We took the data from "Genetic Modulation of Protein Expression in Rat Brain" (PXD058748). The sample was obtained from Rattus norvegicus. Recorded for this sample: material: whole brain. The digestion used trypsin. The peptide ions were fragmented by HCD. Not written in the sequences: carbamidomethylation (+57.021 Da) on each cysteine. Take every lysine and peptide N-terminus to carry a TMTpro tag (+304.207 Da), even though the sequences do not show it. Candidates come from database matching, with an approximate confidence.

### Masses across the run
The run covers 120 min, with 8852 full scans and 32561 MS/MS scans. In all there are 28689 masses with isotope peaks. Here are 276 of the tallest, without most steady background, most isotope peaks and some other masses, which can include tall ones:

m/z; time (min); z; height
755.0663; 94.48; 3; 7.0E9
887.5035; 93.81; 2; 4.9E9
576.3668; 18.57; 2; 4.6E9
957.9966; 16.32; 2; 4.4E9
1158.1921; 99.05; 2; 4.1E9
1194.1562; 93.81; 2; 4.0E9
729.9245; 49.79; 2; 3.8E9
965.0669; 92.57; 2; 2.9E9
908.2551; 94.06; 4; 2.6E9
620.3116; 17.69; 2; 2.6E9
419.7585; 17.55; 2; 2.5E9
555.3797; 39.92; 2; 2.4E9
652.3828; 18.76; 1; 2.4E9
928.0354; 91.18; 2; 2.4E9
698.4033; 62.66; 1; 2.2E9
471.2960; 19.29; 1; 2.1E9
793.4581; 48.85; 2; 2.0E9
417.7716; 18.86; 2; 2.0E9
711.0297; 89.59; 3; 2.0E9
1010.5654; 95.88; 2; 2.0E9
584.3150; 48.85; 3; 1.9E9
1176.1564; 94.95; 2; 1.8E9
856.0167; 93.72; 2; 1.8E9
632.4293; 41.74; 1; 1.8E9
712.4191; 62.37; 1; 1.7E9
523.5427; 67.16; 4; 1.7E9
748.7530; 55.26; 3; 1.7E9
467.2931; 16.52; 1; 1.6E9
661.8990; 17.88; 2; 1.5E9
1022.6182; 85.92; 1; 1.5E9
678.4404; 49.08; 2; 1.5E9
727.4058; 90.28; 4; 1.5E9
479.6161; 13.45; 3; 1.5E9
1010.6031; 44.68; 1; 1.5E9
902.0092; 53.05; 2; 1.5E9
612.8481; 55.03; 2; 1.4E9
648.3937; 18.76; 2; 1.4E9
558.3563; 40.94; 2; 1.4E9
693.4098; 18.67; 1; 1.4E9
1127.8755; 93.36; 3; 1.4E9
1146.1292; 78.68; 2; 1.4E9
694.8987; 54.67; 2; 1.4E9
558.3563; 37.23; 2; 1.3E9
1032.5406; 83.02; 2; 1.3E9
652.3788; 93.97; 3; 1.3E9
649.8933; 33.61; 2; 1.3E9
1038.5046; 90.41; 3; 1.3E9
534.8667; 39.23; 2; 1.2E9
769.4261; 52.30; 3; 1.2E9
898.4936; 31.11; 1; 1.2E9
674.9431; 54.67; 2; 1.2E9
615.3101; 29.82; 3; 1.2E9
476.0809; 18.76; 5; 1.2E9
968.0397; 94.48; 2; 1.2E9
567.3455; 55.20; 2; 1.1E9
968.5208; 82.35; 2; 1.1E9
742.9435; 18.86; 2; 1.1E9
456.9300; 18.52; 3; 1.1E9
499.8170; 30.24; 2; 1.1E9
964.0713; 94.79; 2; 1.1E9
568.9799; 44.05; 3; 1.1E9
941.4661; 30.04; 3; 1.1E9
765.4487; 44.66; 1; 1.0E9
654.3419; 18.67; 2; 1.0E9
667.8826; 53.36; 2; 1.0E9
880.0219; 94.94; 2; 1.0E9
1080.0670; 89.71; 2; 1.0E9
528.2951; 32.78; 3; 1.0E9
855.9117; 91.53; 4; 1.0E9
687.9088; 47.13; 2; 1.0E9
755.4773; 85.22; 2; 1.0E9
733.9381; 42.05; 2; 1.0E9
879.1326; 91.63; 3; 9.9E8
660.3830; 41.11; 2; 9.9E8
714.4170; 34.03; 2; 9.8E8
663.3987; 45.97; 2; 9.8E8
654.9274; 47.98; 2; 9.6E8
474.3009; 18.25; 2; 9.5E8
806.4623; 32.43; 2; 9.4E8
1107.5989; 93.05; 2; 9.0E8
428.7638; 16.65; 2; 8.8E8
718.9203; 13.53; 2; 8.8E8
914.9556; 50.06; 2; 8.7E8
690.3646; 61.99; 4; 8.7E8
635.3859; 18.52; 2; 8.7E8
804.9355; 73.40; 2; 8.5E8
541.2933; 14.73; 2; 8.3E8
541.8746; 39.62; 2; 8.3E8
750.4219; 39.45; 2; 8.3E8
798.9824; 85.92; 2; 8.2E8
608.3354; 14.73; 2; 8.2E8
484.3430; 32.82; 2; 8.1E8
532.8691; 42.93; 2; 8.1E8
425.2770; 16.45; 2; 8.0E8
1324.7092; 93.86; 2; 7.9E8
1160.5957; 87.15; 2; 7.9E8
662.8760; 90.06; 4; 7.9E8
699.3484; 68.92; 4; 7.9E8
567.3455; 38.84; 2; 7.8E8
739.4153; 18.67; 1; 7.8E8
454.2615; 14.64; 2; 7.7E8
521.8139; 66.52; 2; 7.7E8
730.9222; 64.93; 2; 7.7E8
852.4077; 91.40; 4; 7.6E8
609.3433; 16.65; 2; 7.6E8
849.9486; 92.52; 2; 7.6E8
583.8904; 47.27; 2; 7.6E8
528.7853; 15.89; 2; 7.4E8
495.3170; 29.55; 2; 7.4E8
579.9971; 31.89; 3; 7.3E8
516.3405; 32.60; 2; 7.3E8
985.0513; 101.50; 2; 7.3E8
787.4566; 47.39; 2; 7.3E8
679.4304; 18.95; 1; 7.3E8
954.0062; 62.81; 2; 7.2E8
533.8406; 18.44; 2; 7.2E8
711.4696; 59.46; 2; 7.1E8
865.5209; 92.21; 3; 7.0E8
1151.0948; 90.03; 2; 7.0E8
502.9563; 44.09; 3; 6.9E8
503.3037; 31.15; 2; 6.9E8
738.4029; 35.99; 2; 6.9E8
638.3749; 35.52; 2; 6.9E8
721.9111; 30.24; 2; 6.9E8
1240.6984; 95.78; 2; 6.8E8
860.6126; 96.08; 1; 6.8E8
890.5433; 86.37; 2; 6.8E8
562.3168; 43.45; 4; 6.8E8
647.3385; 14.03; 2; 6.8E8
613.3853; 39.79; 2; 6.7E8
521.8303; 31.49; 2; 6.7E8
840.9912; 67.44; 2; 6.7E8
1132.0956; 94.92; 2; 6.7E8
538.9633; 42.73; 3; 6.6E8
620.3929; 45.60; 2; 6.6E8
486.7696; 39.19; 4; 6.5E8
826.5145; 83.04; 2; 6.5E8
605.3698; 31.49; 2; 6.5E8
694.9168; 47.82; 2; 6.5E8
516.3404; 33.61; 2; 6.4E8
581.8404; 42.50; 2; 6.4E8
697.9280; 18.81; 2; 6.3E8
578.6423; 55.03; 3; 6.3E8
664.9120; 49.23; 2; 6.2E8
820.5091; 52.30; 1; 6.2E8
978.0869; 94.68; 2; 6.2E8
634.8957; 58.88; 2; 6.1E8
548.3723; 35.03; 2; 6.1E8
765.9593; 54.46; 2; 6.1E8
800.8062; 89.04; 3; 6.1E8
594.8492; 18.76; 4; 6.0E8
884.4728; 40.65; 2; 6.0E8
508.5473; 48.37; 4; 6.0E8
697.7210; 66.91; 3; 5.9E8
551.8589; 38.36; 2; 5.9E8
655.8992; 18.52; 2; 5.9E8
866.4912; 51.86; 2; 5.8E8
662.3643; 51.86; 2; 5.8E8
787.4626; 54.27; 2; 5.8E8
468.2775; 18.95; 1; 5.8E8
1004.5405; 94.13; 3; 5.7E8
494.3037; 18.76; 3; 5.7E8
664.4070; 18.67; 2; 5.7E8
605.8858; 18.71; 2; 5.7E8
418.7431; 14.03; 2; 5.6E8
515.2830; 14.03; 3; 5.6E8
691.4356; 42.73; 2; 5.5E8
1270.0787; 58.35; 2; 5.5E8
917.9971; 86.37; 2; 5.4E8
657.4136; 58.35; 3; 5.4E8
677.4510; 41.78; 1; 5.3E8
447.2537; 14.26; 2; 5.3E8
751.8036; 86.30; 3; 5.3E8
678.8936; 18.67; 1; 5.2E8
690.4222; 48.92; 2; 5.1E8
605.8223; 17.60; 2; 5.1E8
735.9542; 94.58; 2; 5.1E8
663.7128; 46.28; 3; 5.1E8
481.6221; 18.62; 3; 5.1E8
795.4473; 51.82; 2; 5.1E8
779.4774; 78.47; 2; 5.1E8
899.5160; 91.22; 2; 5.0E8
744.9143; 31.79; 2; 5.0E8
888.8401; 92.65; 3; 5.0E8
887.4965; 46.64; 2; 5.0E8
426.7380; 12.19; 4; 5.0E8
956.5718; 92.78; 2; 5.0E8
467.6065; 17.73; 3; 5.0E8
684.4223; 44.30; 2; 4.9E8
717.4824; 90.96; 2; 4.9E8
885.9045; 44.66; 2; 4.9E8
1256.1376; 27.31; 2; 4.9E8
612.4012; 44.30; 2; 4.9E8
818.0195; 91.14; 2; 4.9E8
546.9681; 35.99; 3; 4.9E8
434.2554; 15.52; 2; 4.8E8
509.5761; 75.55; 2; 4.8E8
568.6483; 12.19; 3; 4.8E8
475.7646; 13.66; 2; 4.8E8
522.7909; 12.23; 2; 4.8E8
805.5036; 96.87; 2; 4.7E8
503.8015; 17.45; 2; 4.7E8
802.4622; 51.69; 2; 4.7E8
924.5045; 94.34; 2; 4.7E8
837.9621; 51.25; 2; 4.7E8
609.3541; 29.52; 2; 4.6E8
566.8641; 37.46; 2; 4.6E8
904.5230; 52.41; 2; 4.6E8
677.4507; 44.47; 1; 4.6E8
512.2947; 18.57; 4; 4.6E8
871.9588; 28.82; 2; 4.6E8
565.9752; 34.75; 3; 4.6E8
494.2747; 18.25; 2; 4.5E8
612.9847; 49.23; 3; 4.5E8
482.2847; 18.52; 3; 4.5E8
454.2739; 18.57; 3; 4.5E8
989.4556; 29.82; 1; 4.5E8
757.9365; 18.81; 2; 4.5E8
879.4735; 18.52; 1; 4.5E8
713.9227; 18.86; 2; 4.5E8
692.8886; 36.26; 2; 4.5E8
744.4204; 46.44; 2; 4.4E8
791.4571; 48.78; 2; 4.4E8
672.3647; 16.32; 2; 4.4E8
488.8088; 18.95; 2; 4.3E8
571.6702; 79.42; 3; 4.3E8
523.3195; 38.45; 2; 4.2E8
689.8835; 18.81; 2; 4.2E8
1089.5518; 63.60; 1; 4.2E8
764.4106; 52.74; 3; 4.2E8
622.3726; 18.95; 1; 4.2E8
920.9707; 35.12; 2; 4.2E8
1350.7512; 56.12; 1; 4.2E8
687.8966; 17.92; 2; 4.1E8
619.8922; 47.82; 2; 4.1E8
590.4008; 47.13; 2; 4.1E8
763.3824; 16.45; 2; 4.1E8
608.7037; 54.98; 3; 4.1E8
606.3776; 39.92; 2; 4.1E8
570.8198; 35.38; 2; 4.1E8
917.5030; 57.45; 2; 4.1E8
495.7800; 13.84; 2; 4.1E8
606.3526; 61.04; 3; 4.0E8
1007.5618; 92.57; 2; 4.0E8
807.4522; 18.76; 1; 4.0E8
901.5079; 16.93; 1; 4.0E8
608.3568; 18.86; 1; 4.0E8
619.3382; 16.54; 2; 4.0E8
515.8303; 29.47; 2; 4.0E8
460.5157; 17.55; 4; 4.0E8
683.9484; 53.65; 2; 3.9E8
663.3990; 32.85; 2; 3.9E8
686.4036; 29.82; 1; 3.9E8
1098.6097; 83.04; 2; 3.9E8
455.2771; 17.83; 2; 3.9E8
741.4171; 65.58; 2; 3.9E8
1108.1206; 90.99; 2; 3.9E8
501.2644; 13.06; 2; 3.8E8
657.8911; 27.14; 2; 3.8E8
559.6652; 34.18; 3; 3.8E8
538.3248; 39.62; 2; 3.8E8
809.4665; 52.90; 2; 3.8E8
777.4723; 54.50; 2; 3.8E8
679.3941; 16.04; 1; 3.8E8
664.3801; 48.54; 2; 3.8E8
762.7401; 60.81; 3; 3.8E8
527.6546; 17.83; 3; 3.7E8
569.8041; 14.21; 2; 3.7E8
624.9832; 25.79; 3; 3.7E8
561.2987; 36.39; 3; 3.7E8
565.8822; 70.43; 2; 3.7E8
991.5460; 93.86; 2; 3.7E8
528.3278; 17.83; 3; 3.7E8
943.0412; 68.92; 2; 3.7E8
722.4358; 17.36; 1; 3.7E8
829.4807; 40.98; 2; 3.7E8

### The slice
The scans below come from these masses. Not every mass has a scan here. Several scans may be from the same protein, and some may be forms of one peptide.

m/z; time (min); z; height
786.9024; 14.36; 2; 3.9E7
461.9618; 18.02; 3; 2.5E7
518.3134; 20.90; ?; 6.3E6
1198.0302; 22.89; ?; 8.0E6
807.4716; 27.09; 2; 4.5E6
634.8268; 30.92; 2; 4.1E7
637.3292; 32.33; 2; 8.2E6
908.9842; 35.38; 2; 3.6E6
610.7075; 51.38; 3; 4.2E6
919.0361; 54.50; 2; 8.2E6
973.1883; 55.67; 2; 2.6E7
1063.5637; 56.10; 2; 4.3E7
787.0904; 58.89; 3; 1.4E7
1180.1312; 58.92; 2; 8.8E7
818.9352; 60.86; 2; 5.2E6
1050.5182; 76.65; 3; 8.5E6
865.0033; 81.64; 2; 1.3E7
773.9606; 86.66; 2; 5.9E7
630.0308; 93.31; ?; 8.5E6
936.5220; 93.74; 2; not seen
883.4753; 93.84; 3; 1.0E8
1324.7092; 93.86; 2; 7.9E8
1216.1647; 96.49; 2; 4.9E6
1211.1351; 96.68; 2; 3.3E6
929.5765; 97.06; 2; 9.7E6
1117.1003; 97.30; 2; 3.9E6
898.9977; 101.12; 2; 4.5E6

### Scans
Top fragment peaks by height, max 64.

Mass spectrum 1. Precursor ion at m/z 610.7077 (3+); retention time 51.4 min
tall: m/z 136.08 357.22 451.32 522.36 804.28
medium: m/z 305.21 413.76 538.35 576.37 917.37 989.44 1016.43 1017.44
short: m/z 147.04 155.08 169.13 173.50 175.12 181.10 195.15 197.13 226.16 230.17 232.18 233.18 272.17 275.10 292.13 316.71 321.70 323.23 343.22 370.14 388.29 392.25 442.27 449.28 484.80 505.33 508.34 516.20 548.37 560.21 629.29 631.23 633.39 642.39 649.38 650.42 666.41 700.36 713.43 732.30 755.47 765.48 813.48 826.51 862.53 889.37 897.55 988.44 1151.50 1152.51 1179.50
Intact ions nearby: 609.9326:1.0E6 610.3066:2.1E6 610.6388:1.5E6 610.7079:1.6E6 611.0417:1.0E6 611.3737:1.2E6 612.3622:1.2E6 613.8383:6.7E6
Annotation: 226.16 y1^2, 305.21 cleaved tag, 357.22 b4^2, 392.25 b1, 413.76 b5^2, 449.28 b6^2, 451.32 y1, 484.80 b7^2, 505.33 b2, 538.35 y2, 548.37 a3, 576.37 b3, 649.38 y3-NH3, 666.41 y3, 713.43 b4, 765.48 y4, 826.51 b5, 862.53 y5, 897.55 b6
ID: SLAHLAAPVQSK
Reliability: 99%

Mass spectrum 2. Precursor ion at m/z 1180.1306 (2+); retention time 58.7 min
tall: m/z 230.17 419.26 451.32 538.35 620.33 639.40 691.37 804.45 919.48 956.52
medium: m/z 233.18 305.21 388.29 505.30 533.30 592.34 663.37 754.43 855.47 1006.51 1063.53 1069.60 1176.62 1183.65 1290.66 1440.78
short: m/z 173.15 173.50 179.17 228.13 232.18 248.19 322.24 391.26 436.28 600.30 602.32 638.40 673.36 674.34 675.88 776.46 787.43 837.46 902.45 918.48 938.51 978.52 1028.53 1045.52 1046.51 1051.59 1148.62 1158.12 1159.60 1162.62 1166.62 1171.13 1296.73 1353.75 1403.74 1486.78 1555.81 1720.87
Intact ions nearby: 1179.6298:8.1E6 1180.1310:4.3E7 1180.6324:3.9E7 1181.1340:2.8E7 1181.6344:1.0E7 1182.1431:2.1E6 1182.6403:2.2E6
Annotation: 228.13 int(IN), 305.21 cleaved tag, 391.26 a1, 419.26 b1, 451.32 y1, 505.30 a2, 533.30 b2, 538.35 y2, 602.32 b3-H2O, 620.33 b3, 639.40 y3, 663.37 a4, 673.36 b4-H2O, 674.34 b4-NH3, 691.37 b4, 754.43 y4, 776.46 a5, 787.43 b5-NH3, 804.45 b5, 837.46 y5-H2O, 855.47 y5, 902.45 b6-NH3, 919.48 b6, 938.51 y6-H2O, 956.52 y6, 978.52 a7, 1006.51 b7, 1045.52 b8-H2O, 1046.51 b8-NH3, 1051.59 y7-H2O, 1063.53 b8, 1069.60 y7, 1148.62 a9, 1159.60 b9-NH3, 1166.62 y8-NH3, 1171.13 parent-H2O^2, 1176.62 b9, 1183.65 y8, 1290.66 b10, 1296.73 y9, 1353.75 y10, 1403.74 b11, 1440.78 y11, 1486.78 b12-H2O, 1555.81 y12, 1720.87 b14
ID: NNSAIDSGINLTTDTSK
Reliability: 99%

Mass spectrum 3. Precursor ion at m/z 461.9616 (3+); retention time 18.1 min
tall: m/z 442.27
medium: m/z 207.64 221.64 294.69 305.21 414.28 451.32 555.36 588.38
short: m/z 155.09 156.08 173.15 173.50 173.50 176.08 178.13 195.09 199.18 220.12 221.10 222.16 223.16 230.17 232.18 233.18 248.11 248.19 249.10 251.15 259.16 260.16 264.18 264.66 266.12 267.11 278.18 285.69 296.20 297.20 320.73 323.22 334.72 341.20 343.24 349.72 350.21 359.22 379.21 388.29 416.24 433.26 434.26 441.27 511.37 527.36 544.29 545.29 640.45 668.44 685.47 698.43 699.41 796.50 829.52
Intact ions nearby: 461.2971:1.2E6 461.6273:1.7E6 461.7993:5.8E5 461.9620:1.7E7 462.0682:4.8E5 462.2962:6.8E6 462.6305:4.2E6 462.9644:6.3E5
Annotation: none
ID: no peptide assigned

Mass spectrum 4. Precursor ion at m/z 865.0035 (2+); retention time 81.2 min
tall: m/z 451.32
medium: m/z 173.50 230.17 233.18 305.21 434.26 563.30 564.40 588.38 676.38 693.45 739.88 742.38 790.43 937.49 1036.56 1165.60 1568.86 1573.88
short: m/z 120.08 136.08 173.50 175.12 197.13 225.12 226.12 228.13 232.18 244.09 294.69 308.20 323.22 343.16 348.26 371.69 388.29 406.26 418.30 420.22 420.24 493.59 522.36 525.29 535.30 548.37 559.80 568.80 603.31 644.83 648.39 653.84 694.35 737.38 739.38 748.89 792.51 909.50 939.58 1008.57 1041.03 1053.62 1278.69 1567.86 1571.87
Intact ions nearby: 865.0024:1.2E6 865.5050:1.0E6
Annotation: 120.08 immonium F, 228.13 int(IN), 305.21 cleaved tag, 406.26 a1, 434.26 b1, 451.32 y1, 535.30 a2, 563.30 b2, 564.40 y2, 676.38 b3, 693.45 y3, 790.43 b4, 792.51 y4, 909.50 a5, 937.49 b5, 939.58 y5, 1008.57 a6, 1036.56 b6, 1053.62 y6, 1165.60 b7, 1278.69 b8
ID: EEINFVEIK
Reliability: 99%

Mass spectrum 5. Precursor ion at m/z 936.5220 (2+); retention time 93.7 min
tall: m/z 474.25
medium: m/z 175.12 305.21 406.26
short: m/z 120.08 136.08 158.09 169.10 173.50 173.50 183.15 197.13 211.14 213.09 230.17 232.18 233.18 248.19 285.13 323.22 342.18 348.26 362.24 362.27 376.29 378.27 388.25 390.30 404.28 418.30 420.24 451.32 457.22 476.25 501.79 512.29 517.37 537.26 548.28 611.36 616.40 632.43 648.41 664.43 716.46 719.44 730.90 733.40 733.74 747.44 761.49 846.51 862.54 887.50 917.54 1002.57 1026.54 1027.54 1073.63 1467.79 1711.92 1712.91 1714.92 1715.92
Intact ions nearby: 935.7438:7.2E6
Annotation: 158.09 y1-NH3, 169.10 int(PA), 175.12 y1, 183.15 int(PL-CO), 211.14 int(PL), 213.09 int(PD), 305.21 cleaved tag, 342.18 int(PLM), 378.27 a1, 406.26 b1, 457.22 y4-NH3, 474.25 y4, 512.29 int(PLMVA), 611.36 int(PLMVAV), 616.40 b3, 719.44 a4, 747.44 b4, 846.51 b5, 917.54 b6, 1026.54 y10, 1073.63 b8
ID: TPLMVAVGLPDPAMR
Reliability: 99%

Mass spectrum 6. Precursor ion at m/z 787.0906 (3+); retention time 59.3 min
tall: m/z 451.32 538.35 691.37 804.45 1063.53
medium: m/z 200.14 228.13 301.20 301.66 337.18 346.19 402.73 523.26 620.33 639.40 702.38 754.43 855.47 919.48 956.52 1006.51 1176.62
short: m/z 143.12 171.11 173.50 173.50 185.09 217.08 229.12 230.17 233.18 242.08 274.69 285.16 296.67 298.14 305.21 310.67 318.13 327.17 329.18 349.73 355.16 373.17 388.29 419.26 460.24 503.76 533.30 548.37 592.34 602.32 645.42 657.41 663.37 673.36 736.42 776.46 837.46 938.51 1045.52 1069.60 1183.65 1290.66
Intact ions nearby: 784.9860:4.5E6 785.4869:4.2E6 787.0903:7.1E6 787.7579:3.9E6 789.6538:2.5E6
Same neutral mass as scan 2, at another charge. Shared peaks include that scan's y1, y2, y3, y4, y5, y6, y7 and y8.
Annotation: 143.12 int(GI-CO), 171.11 int(GI), 200.14 int(IN-CO), 217.08 int(TD), 228.13 int(IN), 229.12 int(ID), 285.16 int(GIN), 305.21 cleaved tag, 318.13 int(TTD), 329.18 int(NLT), 373.17 int(IDSG), 419.26 b1, 451.32 y1, 533.30 b2, 538.35 y2, 602.32 b3-H2O, 620.33 b3, 639.40 y3, 663.37 a4, 673.36 b4-H2O, 691.37 b4, 736.42 y4-H2O, 754.43 y4, 776.46 a5, 804.45 b5, 837.46 y5-H2O, 855.47 y5, 919.48 b6, 938.51 y6-H2O, 956.52 y6, 1006.51 b7, 1045.52 b8-H2O, 1063.53 b8, 1069.60 y7, 1176.62 b9, 1183.65 y8, 1290.66 b10
ID: NNSAIDSGINLTTDTSK
Reliability: 99%

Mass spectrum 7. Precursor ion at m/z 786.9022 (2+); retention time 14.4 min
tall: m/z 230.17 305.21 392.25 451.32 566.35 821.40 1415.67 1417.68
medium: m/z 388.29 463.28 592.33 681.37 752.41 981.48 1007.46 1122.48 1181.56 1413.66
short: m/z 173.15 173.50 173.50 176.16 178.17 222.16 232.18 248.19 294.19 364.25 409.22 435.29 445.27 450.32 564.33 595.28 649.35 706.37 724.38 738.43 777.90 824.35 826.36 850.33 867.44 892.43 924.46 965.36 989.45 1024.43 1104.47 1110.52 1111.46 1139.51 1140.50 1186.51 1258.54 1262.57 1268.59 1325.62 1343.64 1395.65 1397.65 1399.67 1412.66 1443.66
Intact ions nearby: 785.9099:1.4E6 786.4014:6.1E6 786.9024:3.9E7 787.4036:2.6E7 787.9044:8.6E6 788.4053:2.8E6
Annotation: 305.21 cleaved tag, 364.25 a1, 392.25 b1, 435.29 a2, 445.27 b2-H2O, 451.32 y1, 463.28 b2, 564.33 a3, 566.35 y2, 592.33 b3, 649.35 b4, 681.37 y3, 706.37 b5, 752.41 y4, 777.90 parent-H2O^2, 821.40 b6, 867.44 y5, 892.43 b7, 924.46 y6, 981.48 y7, 989.45 b8-H2O, 1007.46 b8, 1104.47 b9-H2O, 1110.52 y8, 1122.48 b9, 1181.56 y9
ID: SAEGGDADDK
Reliability: 99%

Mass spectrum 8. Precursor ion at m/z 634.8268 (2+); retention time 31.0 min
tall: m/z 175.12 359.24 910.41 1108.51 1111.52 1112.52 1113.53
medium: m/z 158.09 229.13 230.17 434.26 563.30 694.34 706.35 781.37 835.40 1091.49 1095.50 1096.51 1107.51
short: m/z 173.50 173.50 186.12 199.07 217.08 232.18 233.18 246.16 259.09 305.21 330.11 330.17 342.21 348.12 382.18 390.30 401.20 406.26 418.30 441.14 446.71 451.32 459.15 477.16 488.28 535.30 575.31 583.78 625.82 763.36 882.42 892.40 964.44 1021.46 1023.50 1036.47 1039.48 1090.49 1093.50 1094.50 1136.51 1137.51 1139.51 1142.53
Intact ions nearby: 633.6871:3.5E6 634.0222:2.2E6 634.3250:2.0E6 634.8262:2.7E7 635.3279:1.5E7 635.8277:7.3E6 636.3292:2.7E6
Annotation: 158.09 y1-NH3, 175.12 y1, 199.07 int(SE-H2O), 217.08 int(SE), 229.13 y2-NH3, 246.16 y2, 305.21 cleaved tag, 330.11 int(EMS-H2O), 330.17 int(SEL), 342.21 y3-NH3, 348.12 int(EMS), 359.24 y3, 401.20 int(SELA), 406.26 a1, 434.26 b1, 477.16 int(EMSE), 488.28 y4, 535.30 a2, 563.30 b2, 575.31 y5, 625.82 parent-H2O^2, 694.34 b3, 706.35 y6, 763.36 b4-H2O, 781.37 b4, 835.40 y7, 882.42 a5, 892.40 b5-H2O, 910.41 b5, 1023.50 b6
ID: EEMSELAR
Reliability: 99%

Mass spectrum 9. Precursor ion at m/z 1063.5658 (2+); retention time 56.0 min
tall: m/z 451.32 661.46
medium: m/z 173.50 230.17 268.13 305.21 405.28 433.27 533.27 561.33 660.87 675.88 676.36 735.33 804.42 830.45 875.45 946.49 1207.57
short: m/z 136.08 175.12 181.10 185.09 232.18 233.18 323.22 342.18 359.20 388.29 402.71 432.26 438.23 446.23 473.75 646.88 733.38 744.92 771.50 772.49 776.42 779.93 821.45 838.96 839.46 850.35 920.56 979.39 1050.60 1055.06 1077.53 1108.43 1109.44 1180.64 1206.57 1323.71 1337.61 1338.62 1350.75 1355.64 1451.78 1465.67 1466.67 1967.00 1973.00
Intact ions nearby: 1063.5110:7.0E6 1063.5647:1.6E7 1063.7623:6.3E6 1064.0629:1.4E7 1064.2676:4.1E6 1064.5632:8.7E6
Annotation: 305.21 cleaved tag, 405.28 a1, 433.27 b1, 451.32 y1, 561.33 b2, 661.46 y3, 676.36 b3, 733.38 b4, 771.50 y4-H2O, 772.49 y4-NH3, 776.42 a5, 804.42 b5, 875.45 b6, 920.56 y5, 946.49 b7, 1055.06 parent-NH3^2, 1077.53 b8, 1180.64 y7, 1206.57 b9, 1337.61 b10, 1338.62 b10 13C, 1465.67 b11, 1466.67 b11 13C
ID: QQDGAAAMEMQPLK
Reliability: 99%

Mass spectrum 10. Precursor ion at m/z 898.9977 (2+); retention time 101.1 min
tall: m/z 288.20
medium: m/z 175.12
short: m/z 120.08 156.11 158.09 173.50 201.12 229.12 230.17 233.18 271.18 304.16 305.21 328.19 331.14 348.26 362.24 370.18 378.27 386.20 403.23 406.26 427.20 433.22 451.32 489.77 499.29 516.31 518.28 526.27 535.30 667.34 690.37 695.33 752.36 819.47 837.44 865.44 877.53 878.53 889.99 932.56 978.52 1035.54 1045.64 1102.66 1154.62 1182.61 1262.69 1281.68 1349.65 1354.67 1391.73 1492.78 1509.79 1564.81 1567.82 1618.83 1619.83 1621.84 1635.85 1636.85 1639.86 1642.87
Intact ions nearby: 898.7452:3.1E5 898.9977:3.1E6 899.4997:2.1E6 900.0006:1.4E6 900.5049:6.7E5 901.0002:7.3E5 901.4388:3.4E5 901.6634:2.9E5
Annotation: 120.08 immonium F, 158.09 y1-NH3, 175.12 y1, 201.12 int(LD-CO), 229.12 int(LD), 271.18 y2-NH3, 288.20 y2, 304.16 int(GFV), 305.21 cleaved tag, 328.19 int(VLD), 331.14 int(CGL), 378.27 a1, 386.20 y3-NH3, 403.23 y3, 406.26 b1, 499.29 y4-NH3, 516.31 y4, 535.30 b2, 667.34 a3, 695.33 b3, 752.36 b4, 819.47 y7, 837.44 a5, 865.44 b5, 889.99 parent-H2O^2, 932.56 y8, 978.52 b6, 1035.54 b7, 1045.64 y9, 1102.66 y10, 1154.62 a8, 1182.61 b8, 1262.69 y11, 1281.68 b9, 1391.73 y12, 1509.79 b11
ID: TECGLLGFVLDLR
Reliability: 99%

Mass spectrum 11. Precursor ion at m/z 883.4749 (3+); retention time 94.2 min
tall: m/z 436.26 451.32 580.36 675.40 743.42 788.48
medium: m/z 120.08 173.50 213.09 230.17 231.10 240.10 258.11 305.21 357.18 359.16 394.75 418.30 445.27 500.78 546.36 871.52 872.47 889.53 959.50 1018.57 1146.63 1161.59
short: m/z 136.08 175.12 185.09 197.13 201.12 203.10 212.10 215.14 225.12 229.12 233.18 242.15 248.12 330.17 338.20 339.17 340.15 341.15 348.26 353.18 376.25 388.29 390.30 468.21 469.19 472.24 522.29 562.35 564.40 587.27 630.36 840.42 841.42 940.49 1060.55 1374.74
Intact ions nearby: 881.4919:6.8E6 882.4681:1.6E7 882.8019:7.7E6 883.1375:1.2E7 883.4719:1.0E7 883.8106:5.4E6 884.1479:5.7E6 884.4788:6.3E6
Annotation: 136.08 immonium Y, 185.09 int(TT-H2O), 197.13 int(IT-H2O), 201.12 int(LD-CO), 203.10 int(TT), 213.09 int(TE-H2O), 215.14 int(IT), 229.12 int(LD), 231.10 int(TE), 240.10 int(QE-H2O), 242.15 int(QL), 258.11 int(QE), 305.21 cleaved tag, 330.17 int(DIT), 341.15 int(TEQ-H2O), 357.18 int(QLD), 359.16 int(TEQ), 390.30 a1, 418.30 b1, 451.32 y1, 472.24 int(QEIT), 546.36 b2, 562.35 y2-H2O, 580.36 y2, 675.40 b3, 743.42 y3, 788.48 b4, 871.52 b5-H2O, 872.47 y4, 889.53 b5, 959.50 y5, 1018.57 b6, 1060.55 y6, 1146.63 b7, 1161.59 y7, 1374.74 b9
ID: IQEITEQLDITTSEYEK
Reliability: 99%

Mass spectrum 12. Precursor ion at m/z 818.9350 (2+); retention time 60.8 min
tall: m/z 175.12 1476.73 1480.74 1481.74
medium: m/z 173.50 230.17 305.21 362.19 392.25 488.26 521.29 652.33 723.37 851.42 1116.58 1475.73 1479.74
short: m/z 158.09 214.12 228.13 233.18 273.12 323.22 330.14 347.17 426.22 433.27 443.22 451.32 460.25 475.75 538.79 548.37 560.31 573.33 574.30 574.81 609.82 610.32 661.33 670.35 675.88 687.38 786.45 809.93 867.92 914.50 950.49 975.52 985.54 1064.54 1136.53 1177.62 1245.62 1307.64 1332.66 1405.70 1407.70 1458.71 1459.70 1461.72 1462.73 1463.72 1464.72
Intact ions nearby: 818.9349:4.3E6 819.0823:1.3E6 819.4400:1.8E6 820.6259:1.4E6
Annotation: 158.09 y1-NH3, 175.12 y1, 214.12 int(VN), 228.13 int(QV), 273.12 y2-NH3, 305.21 cleaved tag, 330.14 y3-NH3, 347.17 y3, 392.25 b1, 443.22 y4-NH3, 460.25 y4, 521.29 b2, 573.33 y5, 652.33 b3, 670.35 y6-NH3, 687.38 y6, 723.37 b4, 786.45 y7, 809.93 parent-H2O^2, 851.42 b5, 914.50 y8, 950.49 b6, 985.54 y9, 1064.54 b7, 1116.58 y10, 1177.62 b8, 1245.62 y11
ID: SEMAQVNLLGDR
Reliability: 99%

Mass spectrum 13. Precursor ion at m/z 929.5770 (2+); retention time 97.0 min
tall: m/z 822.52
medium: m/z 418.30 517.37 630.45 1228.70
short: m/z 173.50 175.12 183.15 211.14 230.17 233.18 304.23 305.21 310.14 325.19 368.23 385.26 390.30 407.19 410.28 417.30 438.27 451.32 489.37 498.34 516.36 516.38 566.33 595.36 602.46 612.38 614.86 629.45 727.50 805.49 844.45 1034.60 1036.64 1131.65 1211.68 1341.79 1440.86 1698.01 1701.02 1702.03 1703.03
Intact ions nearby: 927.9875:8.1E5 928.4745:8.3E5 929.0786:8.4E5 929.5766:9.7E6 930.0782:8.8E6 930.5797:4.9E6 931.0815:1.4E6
Annotation: 175.12 y1, 183.15 int(LP-CO), 211.14 int(LP), 305.21 cleaved tag, 310.14 int(PPD), 325.19 int(PLN), 368.23 y3-NH3, 385.26 y3, 390.30 a1, 407.19 int(PPPD), 418.30 b1, 438.27 int(PLNL), 489.37 a2, 498.34 y4, 517.37 b2, 566.33 y10^2, 595.36 y5-NH3, 602.46 a3, 612.38 y5, 614.86 y11^2, 630.45 b3, 727.50 b4, 805.49 y7-NH3, 822.52 y7, 1034.60 y9, 1036.64 b7, 1131.65 y10, 1211.68 y11-NH3, 1228.70 y11, 1341.79 y12, 1440.86 y13
ID: LVLPPPDPLNLPLR
Reliability: 99%

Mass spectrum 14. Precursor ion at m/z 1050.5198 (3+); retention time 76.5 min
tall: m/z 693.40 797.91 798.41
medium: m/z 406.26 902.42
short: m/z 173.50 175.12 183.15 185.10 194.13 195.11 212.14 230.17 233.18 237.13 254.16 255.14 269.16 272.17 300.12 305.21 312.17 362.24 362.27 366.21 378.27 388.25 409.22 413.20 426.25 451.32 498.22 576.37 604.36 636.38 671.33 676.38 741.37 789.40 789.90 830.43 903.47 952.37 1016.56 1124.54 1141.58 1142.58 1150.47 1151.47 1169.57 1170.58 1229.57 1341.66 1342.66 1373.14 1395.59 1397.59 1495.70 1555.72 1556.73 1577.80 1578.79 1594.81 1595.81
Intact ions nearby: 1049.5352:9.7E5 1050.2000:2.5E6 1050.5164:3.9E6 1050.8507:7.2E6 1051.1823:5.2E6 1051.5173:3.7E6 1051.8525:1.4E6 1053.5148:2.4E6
Annotation: 175.12 y1, 254.16 y2-H2O, 255.14 y2-NH3, 272.17 y2, 300.12 int(PSD), 305.21 cleaved tag, 312.17 y3-NH3, 378.27 a1, 406.26 b1, 409.22 y4-NH3, 413.20 int(PSDL), 426.25 y4, 498.22 int(PTPSD), 576.37 a3, 604.36 b3, 636.38 y6, 671.33 y12^2, 676.38 y7-NH3, 693.40 y7, 789.40 y14-NH3^2, 789.90 y14-NH3^2 13C, 797.91 y14^2, 798.41 y14^2 13C, 903.47 b6, 1016.56 b7, 1341.66 y12, 1342.66 y12 13C, 1555.72 b11, 1556.73 b11 13C, 1577.80 y14-NH3, 1578.79 y14-NH3 13C, 1594.81 y14, 1595.81 y14 13C
ID: TPTPSDLYCTDPRPLYCDGPLPGPR
Reliability: 90%

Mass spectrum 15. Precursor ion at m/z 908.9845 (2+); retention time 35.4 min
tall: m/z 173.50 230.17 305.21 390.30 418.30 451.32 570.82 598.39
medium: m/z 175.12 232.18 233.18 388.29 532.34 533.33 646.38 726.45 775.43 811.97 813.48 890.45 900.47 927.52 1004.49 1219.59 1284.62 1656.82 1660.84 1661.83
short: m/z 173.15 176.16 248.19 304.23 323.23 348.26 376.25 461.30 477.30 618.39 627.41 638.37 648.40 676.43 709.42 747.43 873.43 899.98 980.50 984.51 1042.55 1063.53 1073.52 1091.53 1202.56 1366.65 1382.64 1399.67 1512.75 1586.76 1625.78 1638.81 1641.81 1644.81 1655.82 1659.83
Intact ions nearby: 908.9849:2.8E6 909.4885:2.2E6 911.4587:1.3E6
Annotation: 305.21 cleaved tag, 390.30 a1, 418.30 b1, 451.32 y1, 532.34 b2, 598.39 y2, 618.39 a3, 646.38 b3, 709.42 y3-NH3, 726.45 y3, 747.43 a4, 775.43 b4, 813.48 y4, 873.43 b5-NH3, 890.45 b5, 899.98 parent-H2O^2, 900.47 parent-NH3^2, 927.52 y5, 1004.49 b6, 1042.55 y6, 1063.53 a7, 1073.52 b7-H2O, 1091.53 b7, 1202.56 b8-NH3, 1219.59 b8, 1366.65 b9, 1382.64 y9-NH3, 1399.67 y9
ID: INNEDNSQFK
Reliability: 99%

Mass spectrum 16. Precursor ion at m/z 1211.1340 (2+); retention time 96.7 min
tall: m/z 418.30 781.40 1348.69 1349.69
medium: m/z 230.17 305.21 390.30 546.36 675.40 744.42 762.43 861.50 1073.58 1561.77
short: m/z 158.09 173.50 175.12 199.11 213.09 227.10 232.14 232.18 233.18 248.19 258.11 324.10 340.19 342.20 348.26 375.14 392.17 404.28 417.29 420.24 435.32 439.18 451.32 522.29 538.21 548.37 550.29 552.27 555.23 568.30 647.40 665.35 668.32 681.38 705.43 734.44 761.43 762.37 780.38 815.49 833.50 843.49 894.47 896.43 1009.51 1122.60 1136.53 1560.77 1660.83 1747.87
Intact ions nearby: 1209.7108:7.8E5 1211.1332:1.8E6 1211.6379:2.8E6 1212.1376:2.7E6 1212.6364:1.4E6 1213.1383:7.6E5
Annotation: 158.09 y1-NH3, 175.12 y1, 199.11 int(PE-CO), 213.09 int(PD), 227.10 int(PE), 232.14 y2, 258.11 int(QE), 305.21 cleaved tag, 324.10 int(YC), 340.19 int(PEL), 342.20 int(LID), 375.14 y3-NH3, 390.30 a1, 392.17 y3, 418.30 b1, 439.18 int(PDPE), 538.21 y4-NH3, 546.36 b2, 552.27 int(PDPEL), 555.23 y4, 568.30 int(PELID), 647.40 a3, 665.35 int(PDPELI), 668.32 y5, 675.40 b3, 681.38 int(PELIDL), 734.44 a4, 744.42 b4-H2O, 762.43 b4, 781.40 y6, 833.50 a5, 843.49 b5-H2O, 861.50 b5, 896.43 y7, 1009.51 y8, 1073.58 b7, 1122.60 y9, 1348.69 y11, 1560.77 y13
ID: LQESVPDPELIDLIYCGR
Reliability: 99%

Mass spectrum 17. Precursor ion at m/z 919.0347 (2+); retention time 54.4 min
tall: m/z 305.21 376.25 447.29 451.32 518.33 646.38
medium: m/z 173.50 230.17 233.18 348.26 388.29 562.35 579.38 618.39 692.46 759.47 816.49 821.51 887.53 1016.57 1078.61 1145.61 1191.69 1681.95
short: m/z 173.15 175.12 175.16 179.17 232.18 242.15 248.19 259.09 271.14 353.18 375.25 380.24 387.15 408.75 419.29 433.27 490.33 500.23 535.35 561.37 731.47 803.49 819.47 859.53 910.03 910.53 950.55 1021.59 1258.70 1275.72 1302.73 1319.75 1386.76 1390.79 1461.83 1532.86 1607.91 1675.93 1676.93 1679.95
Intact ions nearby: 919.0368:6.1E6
Annotation: 242.15 int(QL), 259.09 int(EE), 271.14 int(AAQ), 305.21 cleaved tag, 348.26 a1, 376.25 b1, 387.15 int(GAEE), 419.29 a2, 447.29 b2, 451.32 y1, 490.33 a3, 500.23 int(EELQ), 518.33 b3, 561.37 y2-H2O, 562.35 y2-NH3, 579.38 y2, 618.39 a4, 646.38 b4, 692.46 y3, 731.47 a5, 759.47 b5, 803.49 y4-H2O, 816.49 b6, 821.51 y4, 859.53 a7, 887.53 b7, 910.03 parent-H2O^2, 910.53 parent-NH3^2, 950.55 y5, 1016.57 b8, 1021.59 y6, 1078.61 y7, 1145.61 b9, 1191.69 y8, 1258.70 b10, 1302.73 y9-NH3, 1319.75 y9, 1386.76 b11, 1390.79 y10, 1461.83 y11
ID: AAAQLGAEELQK
Reliability: 99%

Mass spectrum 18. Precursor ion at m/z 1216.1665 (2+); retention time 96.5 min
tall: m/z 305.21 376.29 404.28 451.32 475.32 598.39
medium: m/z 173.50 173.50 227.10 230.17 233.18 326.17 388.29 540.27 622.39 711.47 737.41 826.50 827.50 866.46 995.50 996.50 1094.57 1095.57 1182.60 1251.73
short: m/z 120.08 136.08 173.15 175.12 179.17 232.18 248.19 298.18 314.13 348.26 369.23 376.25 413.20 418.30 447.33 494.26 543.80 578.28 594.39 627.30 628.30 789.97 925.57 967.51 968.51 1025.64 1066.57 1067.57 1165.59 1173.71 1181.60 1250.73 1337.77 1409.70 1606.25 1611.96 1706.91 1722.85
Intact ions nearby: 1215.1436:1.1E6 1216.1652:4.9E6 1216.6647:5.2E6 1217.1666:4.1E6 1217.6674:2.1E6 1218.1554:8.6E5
Annotation: 120.08 immonium F, 227.10 int(PE), 305.21 cleaved tag, 314.13 int(SPE), 326.17 int(PEV), 376.29 a1, 404.28 b1, 413.20 int(EVSP), 447.33 a2, 451.32 y1, 475.32 b2, 540.27 int(PEVVD), 594.39 a3, 598.39 y2, 622.39 b3, 711.47 y3, 737.41 b4, 826.50 y4, 866.46 b5, 925.57 y5, 967.51 a6, 995.50 b6, 996.50 b6 13C, 1066.57 a7, 1094.57 b7, 1095.57 b7 13C, 1181.60 b8, 1250.73 y8, 1337.77 y9
ID: VAFDEEVSPEVVDIFK
Reliability: 99%

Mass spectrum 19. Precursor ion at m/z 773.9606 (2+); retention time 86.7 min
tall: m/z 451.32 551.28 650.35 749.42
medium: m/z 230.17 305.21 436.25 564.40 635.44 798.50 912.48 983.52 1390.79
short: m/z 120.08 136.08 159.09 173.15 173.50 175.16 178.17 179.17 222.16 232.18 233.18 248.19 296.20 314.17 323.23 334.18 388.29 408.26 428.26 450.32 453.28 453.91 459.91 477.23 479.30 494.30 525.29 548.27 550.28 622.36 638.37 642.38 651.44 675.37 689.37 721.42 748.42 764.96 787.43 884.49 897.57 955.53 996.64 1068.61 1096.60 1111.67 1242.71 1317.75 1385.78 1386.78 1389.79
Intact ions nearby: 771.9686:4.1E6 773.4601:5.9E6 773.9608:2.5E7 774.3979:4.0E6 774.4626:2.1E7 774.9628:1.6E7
Annotation: 136.08 immonium Y, 305.21 cleaved tag, 314.17 int(DVV), 334.18 int(VYA), 408.26 a1, 436.25 b1, 451.32 y1, 477.23 int(DVVY), 551.28 b2, 564.40 y2, 622.36 a3, 635.44 y3, 650.35 b3, 721.42 a4, 749.42 b4, 764.96 parent-H2O^2, 798.50 y4, 884.49 a5, 897.57 y5, 912.48 b5, 955.53 a6, 983.52 b6, 996.64 y6, 1068.61 a7, 1096.60 b7, 1111.67 y7
ID: MDVVYALK
Reliability: 99%

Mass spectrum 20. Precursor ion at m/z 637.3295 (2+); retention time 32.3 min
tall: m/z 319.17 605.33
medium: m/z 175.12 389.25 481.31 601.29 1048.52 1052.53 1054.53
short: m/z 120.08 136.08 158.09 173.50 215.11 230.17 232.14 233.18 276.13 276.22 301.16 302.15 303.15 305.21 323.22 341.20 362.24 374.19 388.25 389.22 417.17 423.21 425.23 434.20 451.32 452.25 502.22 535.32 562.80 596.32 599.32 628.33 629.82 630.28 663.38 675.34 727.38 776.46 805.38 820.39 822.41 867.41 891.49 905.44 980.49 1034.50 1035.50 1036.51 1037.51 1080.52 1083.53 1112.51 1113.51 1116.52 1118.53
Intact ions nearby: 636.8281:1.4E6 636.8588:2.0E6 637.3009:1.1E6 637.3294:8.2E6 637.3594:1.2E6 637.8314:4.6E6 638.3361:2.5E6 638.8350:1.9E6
Annotation: 120.08 immonium F, 158.09 y1-NH3, 175.12 y1, 215.11 y2-NH3, 232.14 y2, 301.16 y3-H2O, 302.15 y3-NH3, 305.21 cleaved tag, 319.17 y3, 389.22 int(FQI), 417.17 y4-NH3, 434.20 y4, 452.25 b1, 535.32 b2-CH4SO, 599.32 b2, 605.33 parent-CH4SO^2, 663.38 b3-CH4SO, 675.34 y6, 727.38 b3, 776.46 b4-CH4SO, 805.38 y7-NH3, 822.41 y7, 891.49 b5-CH4SO
ID: M[+15.9949]FQIDSGR
Reliability: 99%

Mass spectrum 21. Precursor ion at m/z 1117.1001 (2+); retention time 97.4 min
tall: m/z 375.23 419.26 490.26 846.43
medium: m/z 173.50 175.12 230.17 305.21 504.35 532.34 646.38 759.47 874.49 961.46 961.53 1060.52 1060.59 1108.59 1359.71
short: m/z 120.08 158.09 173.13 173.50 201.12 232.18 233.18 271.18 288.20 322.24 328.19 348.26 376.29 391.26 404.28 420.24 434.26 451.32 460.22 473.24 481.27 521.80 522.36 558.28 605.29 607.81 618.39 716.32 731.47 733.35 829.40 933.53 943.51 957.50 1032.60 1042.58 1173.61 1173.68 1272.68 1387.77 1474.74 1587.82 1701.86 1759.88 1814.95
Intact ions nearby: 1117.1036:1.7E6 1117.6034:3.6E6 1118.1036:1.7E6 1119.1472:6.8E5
Annotation: 158.09 y1-NH3, 173.13 int(SL-CO), 175.12 y1, 201.12 int(SL), 271.18 y2-NH3, 288.20 y2, 305.21 cleaved tag, 328.19 int(IVD), 375.23 y3, 391.26 a1, 419.26 b1, 473.24 y4-NH3, 490.26 y4, 504.35 a2, 532.34 b2, 605.29 y5, 618.39 a3, 646.38 b3, 716.32 y6-NH3, 731.47 a4, 733.35 y6, 759.47 b4, 829.40 y7-NH3, 846.43 y7, 874.49 b5, 933.53 a6, 943.51 b6-H2O, 961.46 y8, 961.53 b6, 1032.60 a7, 1042.58 b7-H2O, 1060.52 y9, 1060.59 b7, 1108.59 parent-NH3^2, 1173.61 y10, 1173.68 b8, 1272.68 y11, 1359.71 y12, 1387.77 b10, 1474.74 y13, 1587.82 y14, 1701.86 y15, 1814.95 y16
ID: NINLDSVIVDLQDDSLR
Reliability: 99%

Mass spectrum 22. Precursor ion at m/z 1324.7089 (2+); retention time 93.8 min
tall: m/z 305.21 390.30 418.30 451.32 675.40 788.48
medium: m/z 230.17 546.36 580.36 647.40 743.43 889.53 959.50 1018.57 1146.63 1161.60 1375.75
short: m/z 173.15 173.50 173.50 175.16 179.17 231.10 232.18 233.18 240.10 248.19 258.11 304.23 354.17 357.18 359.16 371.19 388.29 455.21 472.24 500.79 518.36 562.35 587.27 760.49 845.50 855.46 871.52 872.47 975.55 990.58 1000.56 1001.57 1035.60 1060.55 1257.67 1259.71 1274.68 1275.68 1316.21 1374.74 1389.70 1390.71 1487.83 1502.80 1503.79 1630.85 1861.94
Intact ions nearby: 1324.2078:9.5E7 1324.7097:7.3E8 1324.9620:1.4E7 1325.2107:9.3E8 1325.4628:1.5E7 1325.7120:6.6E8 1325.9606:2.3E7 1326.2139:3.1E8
The same neutral mass as scan 11, at another charge and at about the same time. The peaks in common include scan 11's b9, y1, y2, y3, y4, y5, y6 and y7.
Annotation: 231.10 int(TE), 240.10 int(QE-H2O), 258.11 int(QE), 305.21 cleaved tag, 357.18 int(QLD), 359.16 int(TEQ), 371.19 int(QEI), 390.30 a1, 418.30 b1, 451.32 y1, 472.24 int(QEIT), 518.36 a2, 546.36 b2, 562.35 y2-H2O, 580.36 y2, 647.40 a3, 675.40 b3, 743.43 y3, 760.49 a4, 788.48 b4, 871.52 b5-H2O, 872.47 y4, 889.53 b5, 959.50 y5, 990.58 a6, 1000.56 b6-H2O, 1001.57 b6-H2O 13C, 1018.57 b6, 1060.55 y6, 1146.63 b7, 1161.60 y7, 1259.71 b8, 1274.68 y8, 1275.68 y8 13C, 1316.21 parent-NH3^2, 1374.74 b9, 1375.75 b9 13C, 1389.70 y9, 1390.71 y9 13C, 1487.83 b10, 1502.80 y10, 1503.79 y10 13C, 1630.85 y11
ID: IQEITEQLDITTSEYEK
Reliability: 99%

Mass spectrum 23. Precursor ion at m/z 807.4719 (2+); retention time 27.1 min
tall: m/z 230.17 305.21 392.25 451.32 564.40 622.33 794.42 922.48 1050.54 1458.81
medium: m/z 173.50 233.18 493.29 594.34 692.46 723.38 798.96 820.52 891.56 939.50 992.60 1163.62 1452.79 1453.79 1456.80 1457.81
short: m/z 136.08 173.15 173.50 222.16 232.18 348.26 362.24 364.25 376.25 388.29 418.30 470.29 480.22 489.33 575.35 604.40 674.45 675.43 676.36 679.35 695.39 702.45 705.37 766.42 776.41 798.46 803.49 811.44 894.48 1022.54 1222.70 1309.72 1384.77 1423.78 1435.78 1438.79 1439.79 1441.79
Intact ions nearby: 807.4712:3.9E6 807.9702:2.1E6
Annotation: 305.21 cleaved tag, 364.25 a1, 392.25 b1, 451.32 y1, 493.29 b2, 564.40 y2, 594.34 a3, 622.33 b3, 674.45 y3-H2O, 675.43 y3-NH3, 692.46 y3, 695.39 a4, 705.37 b4-H2O, 723.38 b4, 766.42 a5, 776.41 b5-H2O, 794.42 b5, 798.46 parent-H2O^2, 798.96 parent-NH3^2, 803.49 y4-NH3, 820.52 y4, 891.56 y5, 894.48 a6, 922.48 b6, 992.60 y6, 1022.54 a7, 1050.54 b7, 1163.62 b8, 1222.70 y8
ID: STETAQQLK
Reliability: 99%

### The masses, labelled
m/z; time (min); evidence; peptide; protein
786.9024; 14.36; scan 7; SAEGGDADDK; Atp2b2
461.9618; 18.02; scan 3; no label; -
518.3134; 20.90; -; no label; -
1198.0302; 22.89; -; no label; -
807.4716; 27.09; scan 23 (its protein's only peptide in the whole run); STETAQQLK; Nelfa (rests on one peptide)
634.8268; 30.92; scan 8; EEMSELAR; Myo18a
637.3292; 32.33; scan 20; M[+15.9949]FQIDSGR; Atp2b2
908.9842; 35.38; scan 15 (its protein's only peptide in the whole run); INNEDNSQFK; Tlk1 (rests on one peptide)
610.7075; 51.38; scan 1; SLAHLAAPVQSK; Golga2
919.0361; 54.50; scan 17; AAAQLGAEELQK; Golga2
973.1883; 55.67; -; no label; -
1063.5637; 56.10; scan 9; QQDGAAAMEMQPLK; Atp2b2
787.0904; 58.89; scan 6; NNSAIDSGINLTTDTSK; Atp2b2
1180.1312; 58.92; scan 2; NNSAIDSGINLTTDTSK; Atp2b2
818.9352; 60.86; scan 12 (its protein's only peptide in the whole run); SEMAQVNLLGDR; Ngly1 (rests on one peptide)
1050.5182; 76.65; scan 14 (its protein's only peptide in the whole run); TPTPSDLYCTDPRPLYCDGPLPGPR; Ajm1 (rests on one peptide)
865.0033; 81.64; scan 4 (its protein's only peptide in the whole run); EEINFVEIK; Prcc (rests on one peptide)
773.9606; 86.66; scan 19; MDVVYALK; H4c2
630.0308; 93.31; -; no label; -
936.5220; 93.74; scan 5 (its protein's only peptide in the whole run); TPLMVAVGLPDPAMR; Ankrd63 (rests on one peptide)
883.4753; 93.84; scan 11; IQEITEQLDITTSEYEK; Hspd1
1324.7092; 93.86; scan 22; IQEITEQLDITTSEYEK; Hspd1
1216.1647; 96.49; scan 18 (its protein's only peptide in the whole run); VAFDEEVSPEVVDIFK; Sbf2 (rests on one peptide)
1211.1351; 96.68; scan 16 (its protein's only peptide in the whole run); LQESVPDPELIDLIYCGR; Ubl7 (rests on one peptide)
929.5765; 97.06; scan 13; LVLPPPDPLNLPLR; Skic2
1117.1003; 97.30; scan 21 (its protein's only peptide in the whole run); NINLDSVIVDLQDDSLR; Cyb5r4 (rests on one peptide)
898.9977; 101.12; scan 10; TECGLLGFVLDLR; Atp2b2

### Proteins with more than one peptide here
- Scans 1 and 17: 2 peptides of Golgin subfamily A member 2 (Golga2, Q62839). These scans cover residues 329-340 and 763-774 of its 998 residues.
- Scans 2, 6, 7, 9, 10 and 20: 5 peptides of Plasma membrane calcium-transporting ATPase 2 (Atp2b2, P11506). These scans cover residues 350-373, 569-581, 976-983 and 1209-1225 of its 1243 residues.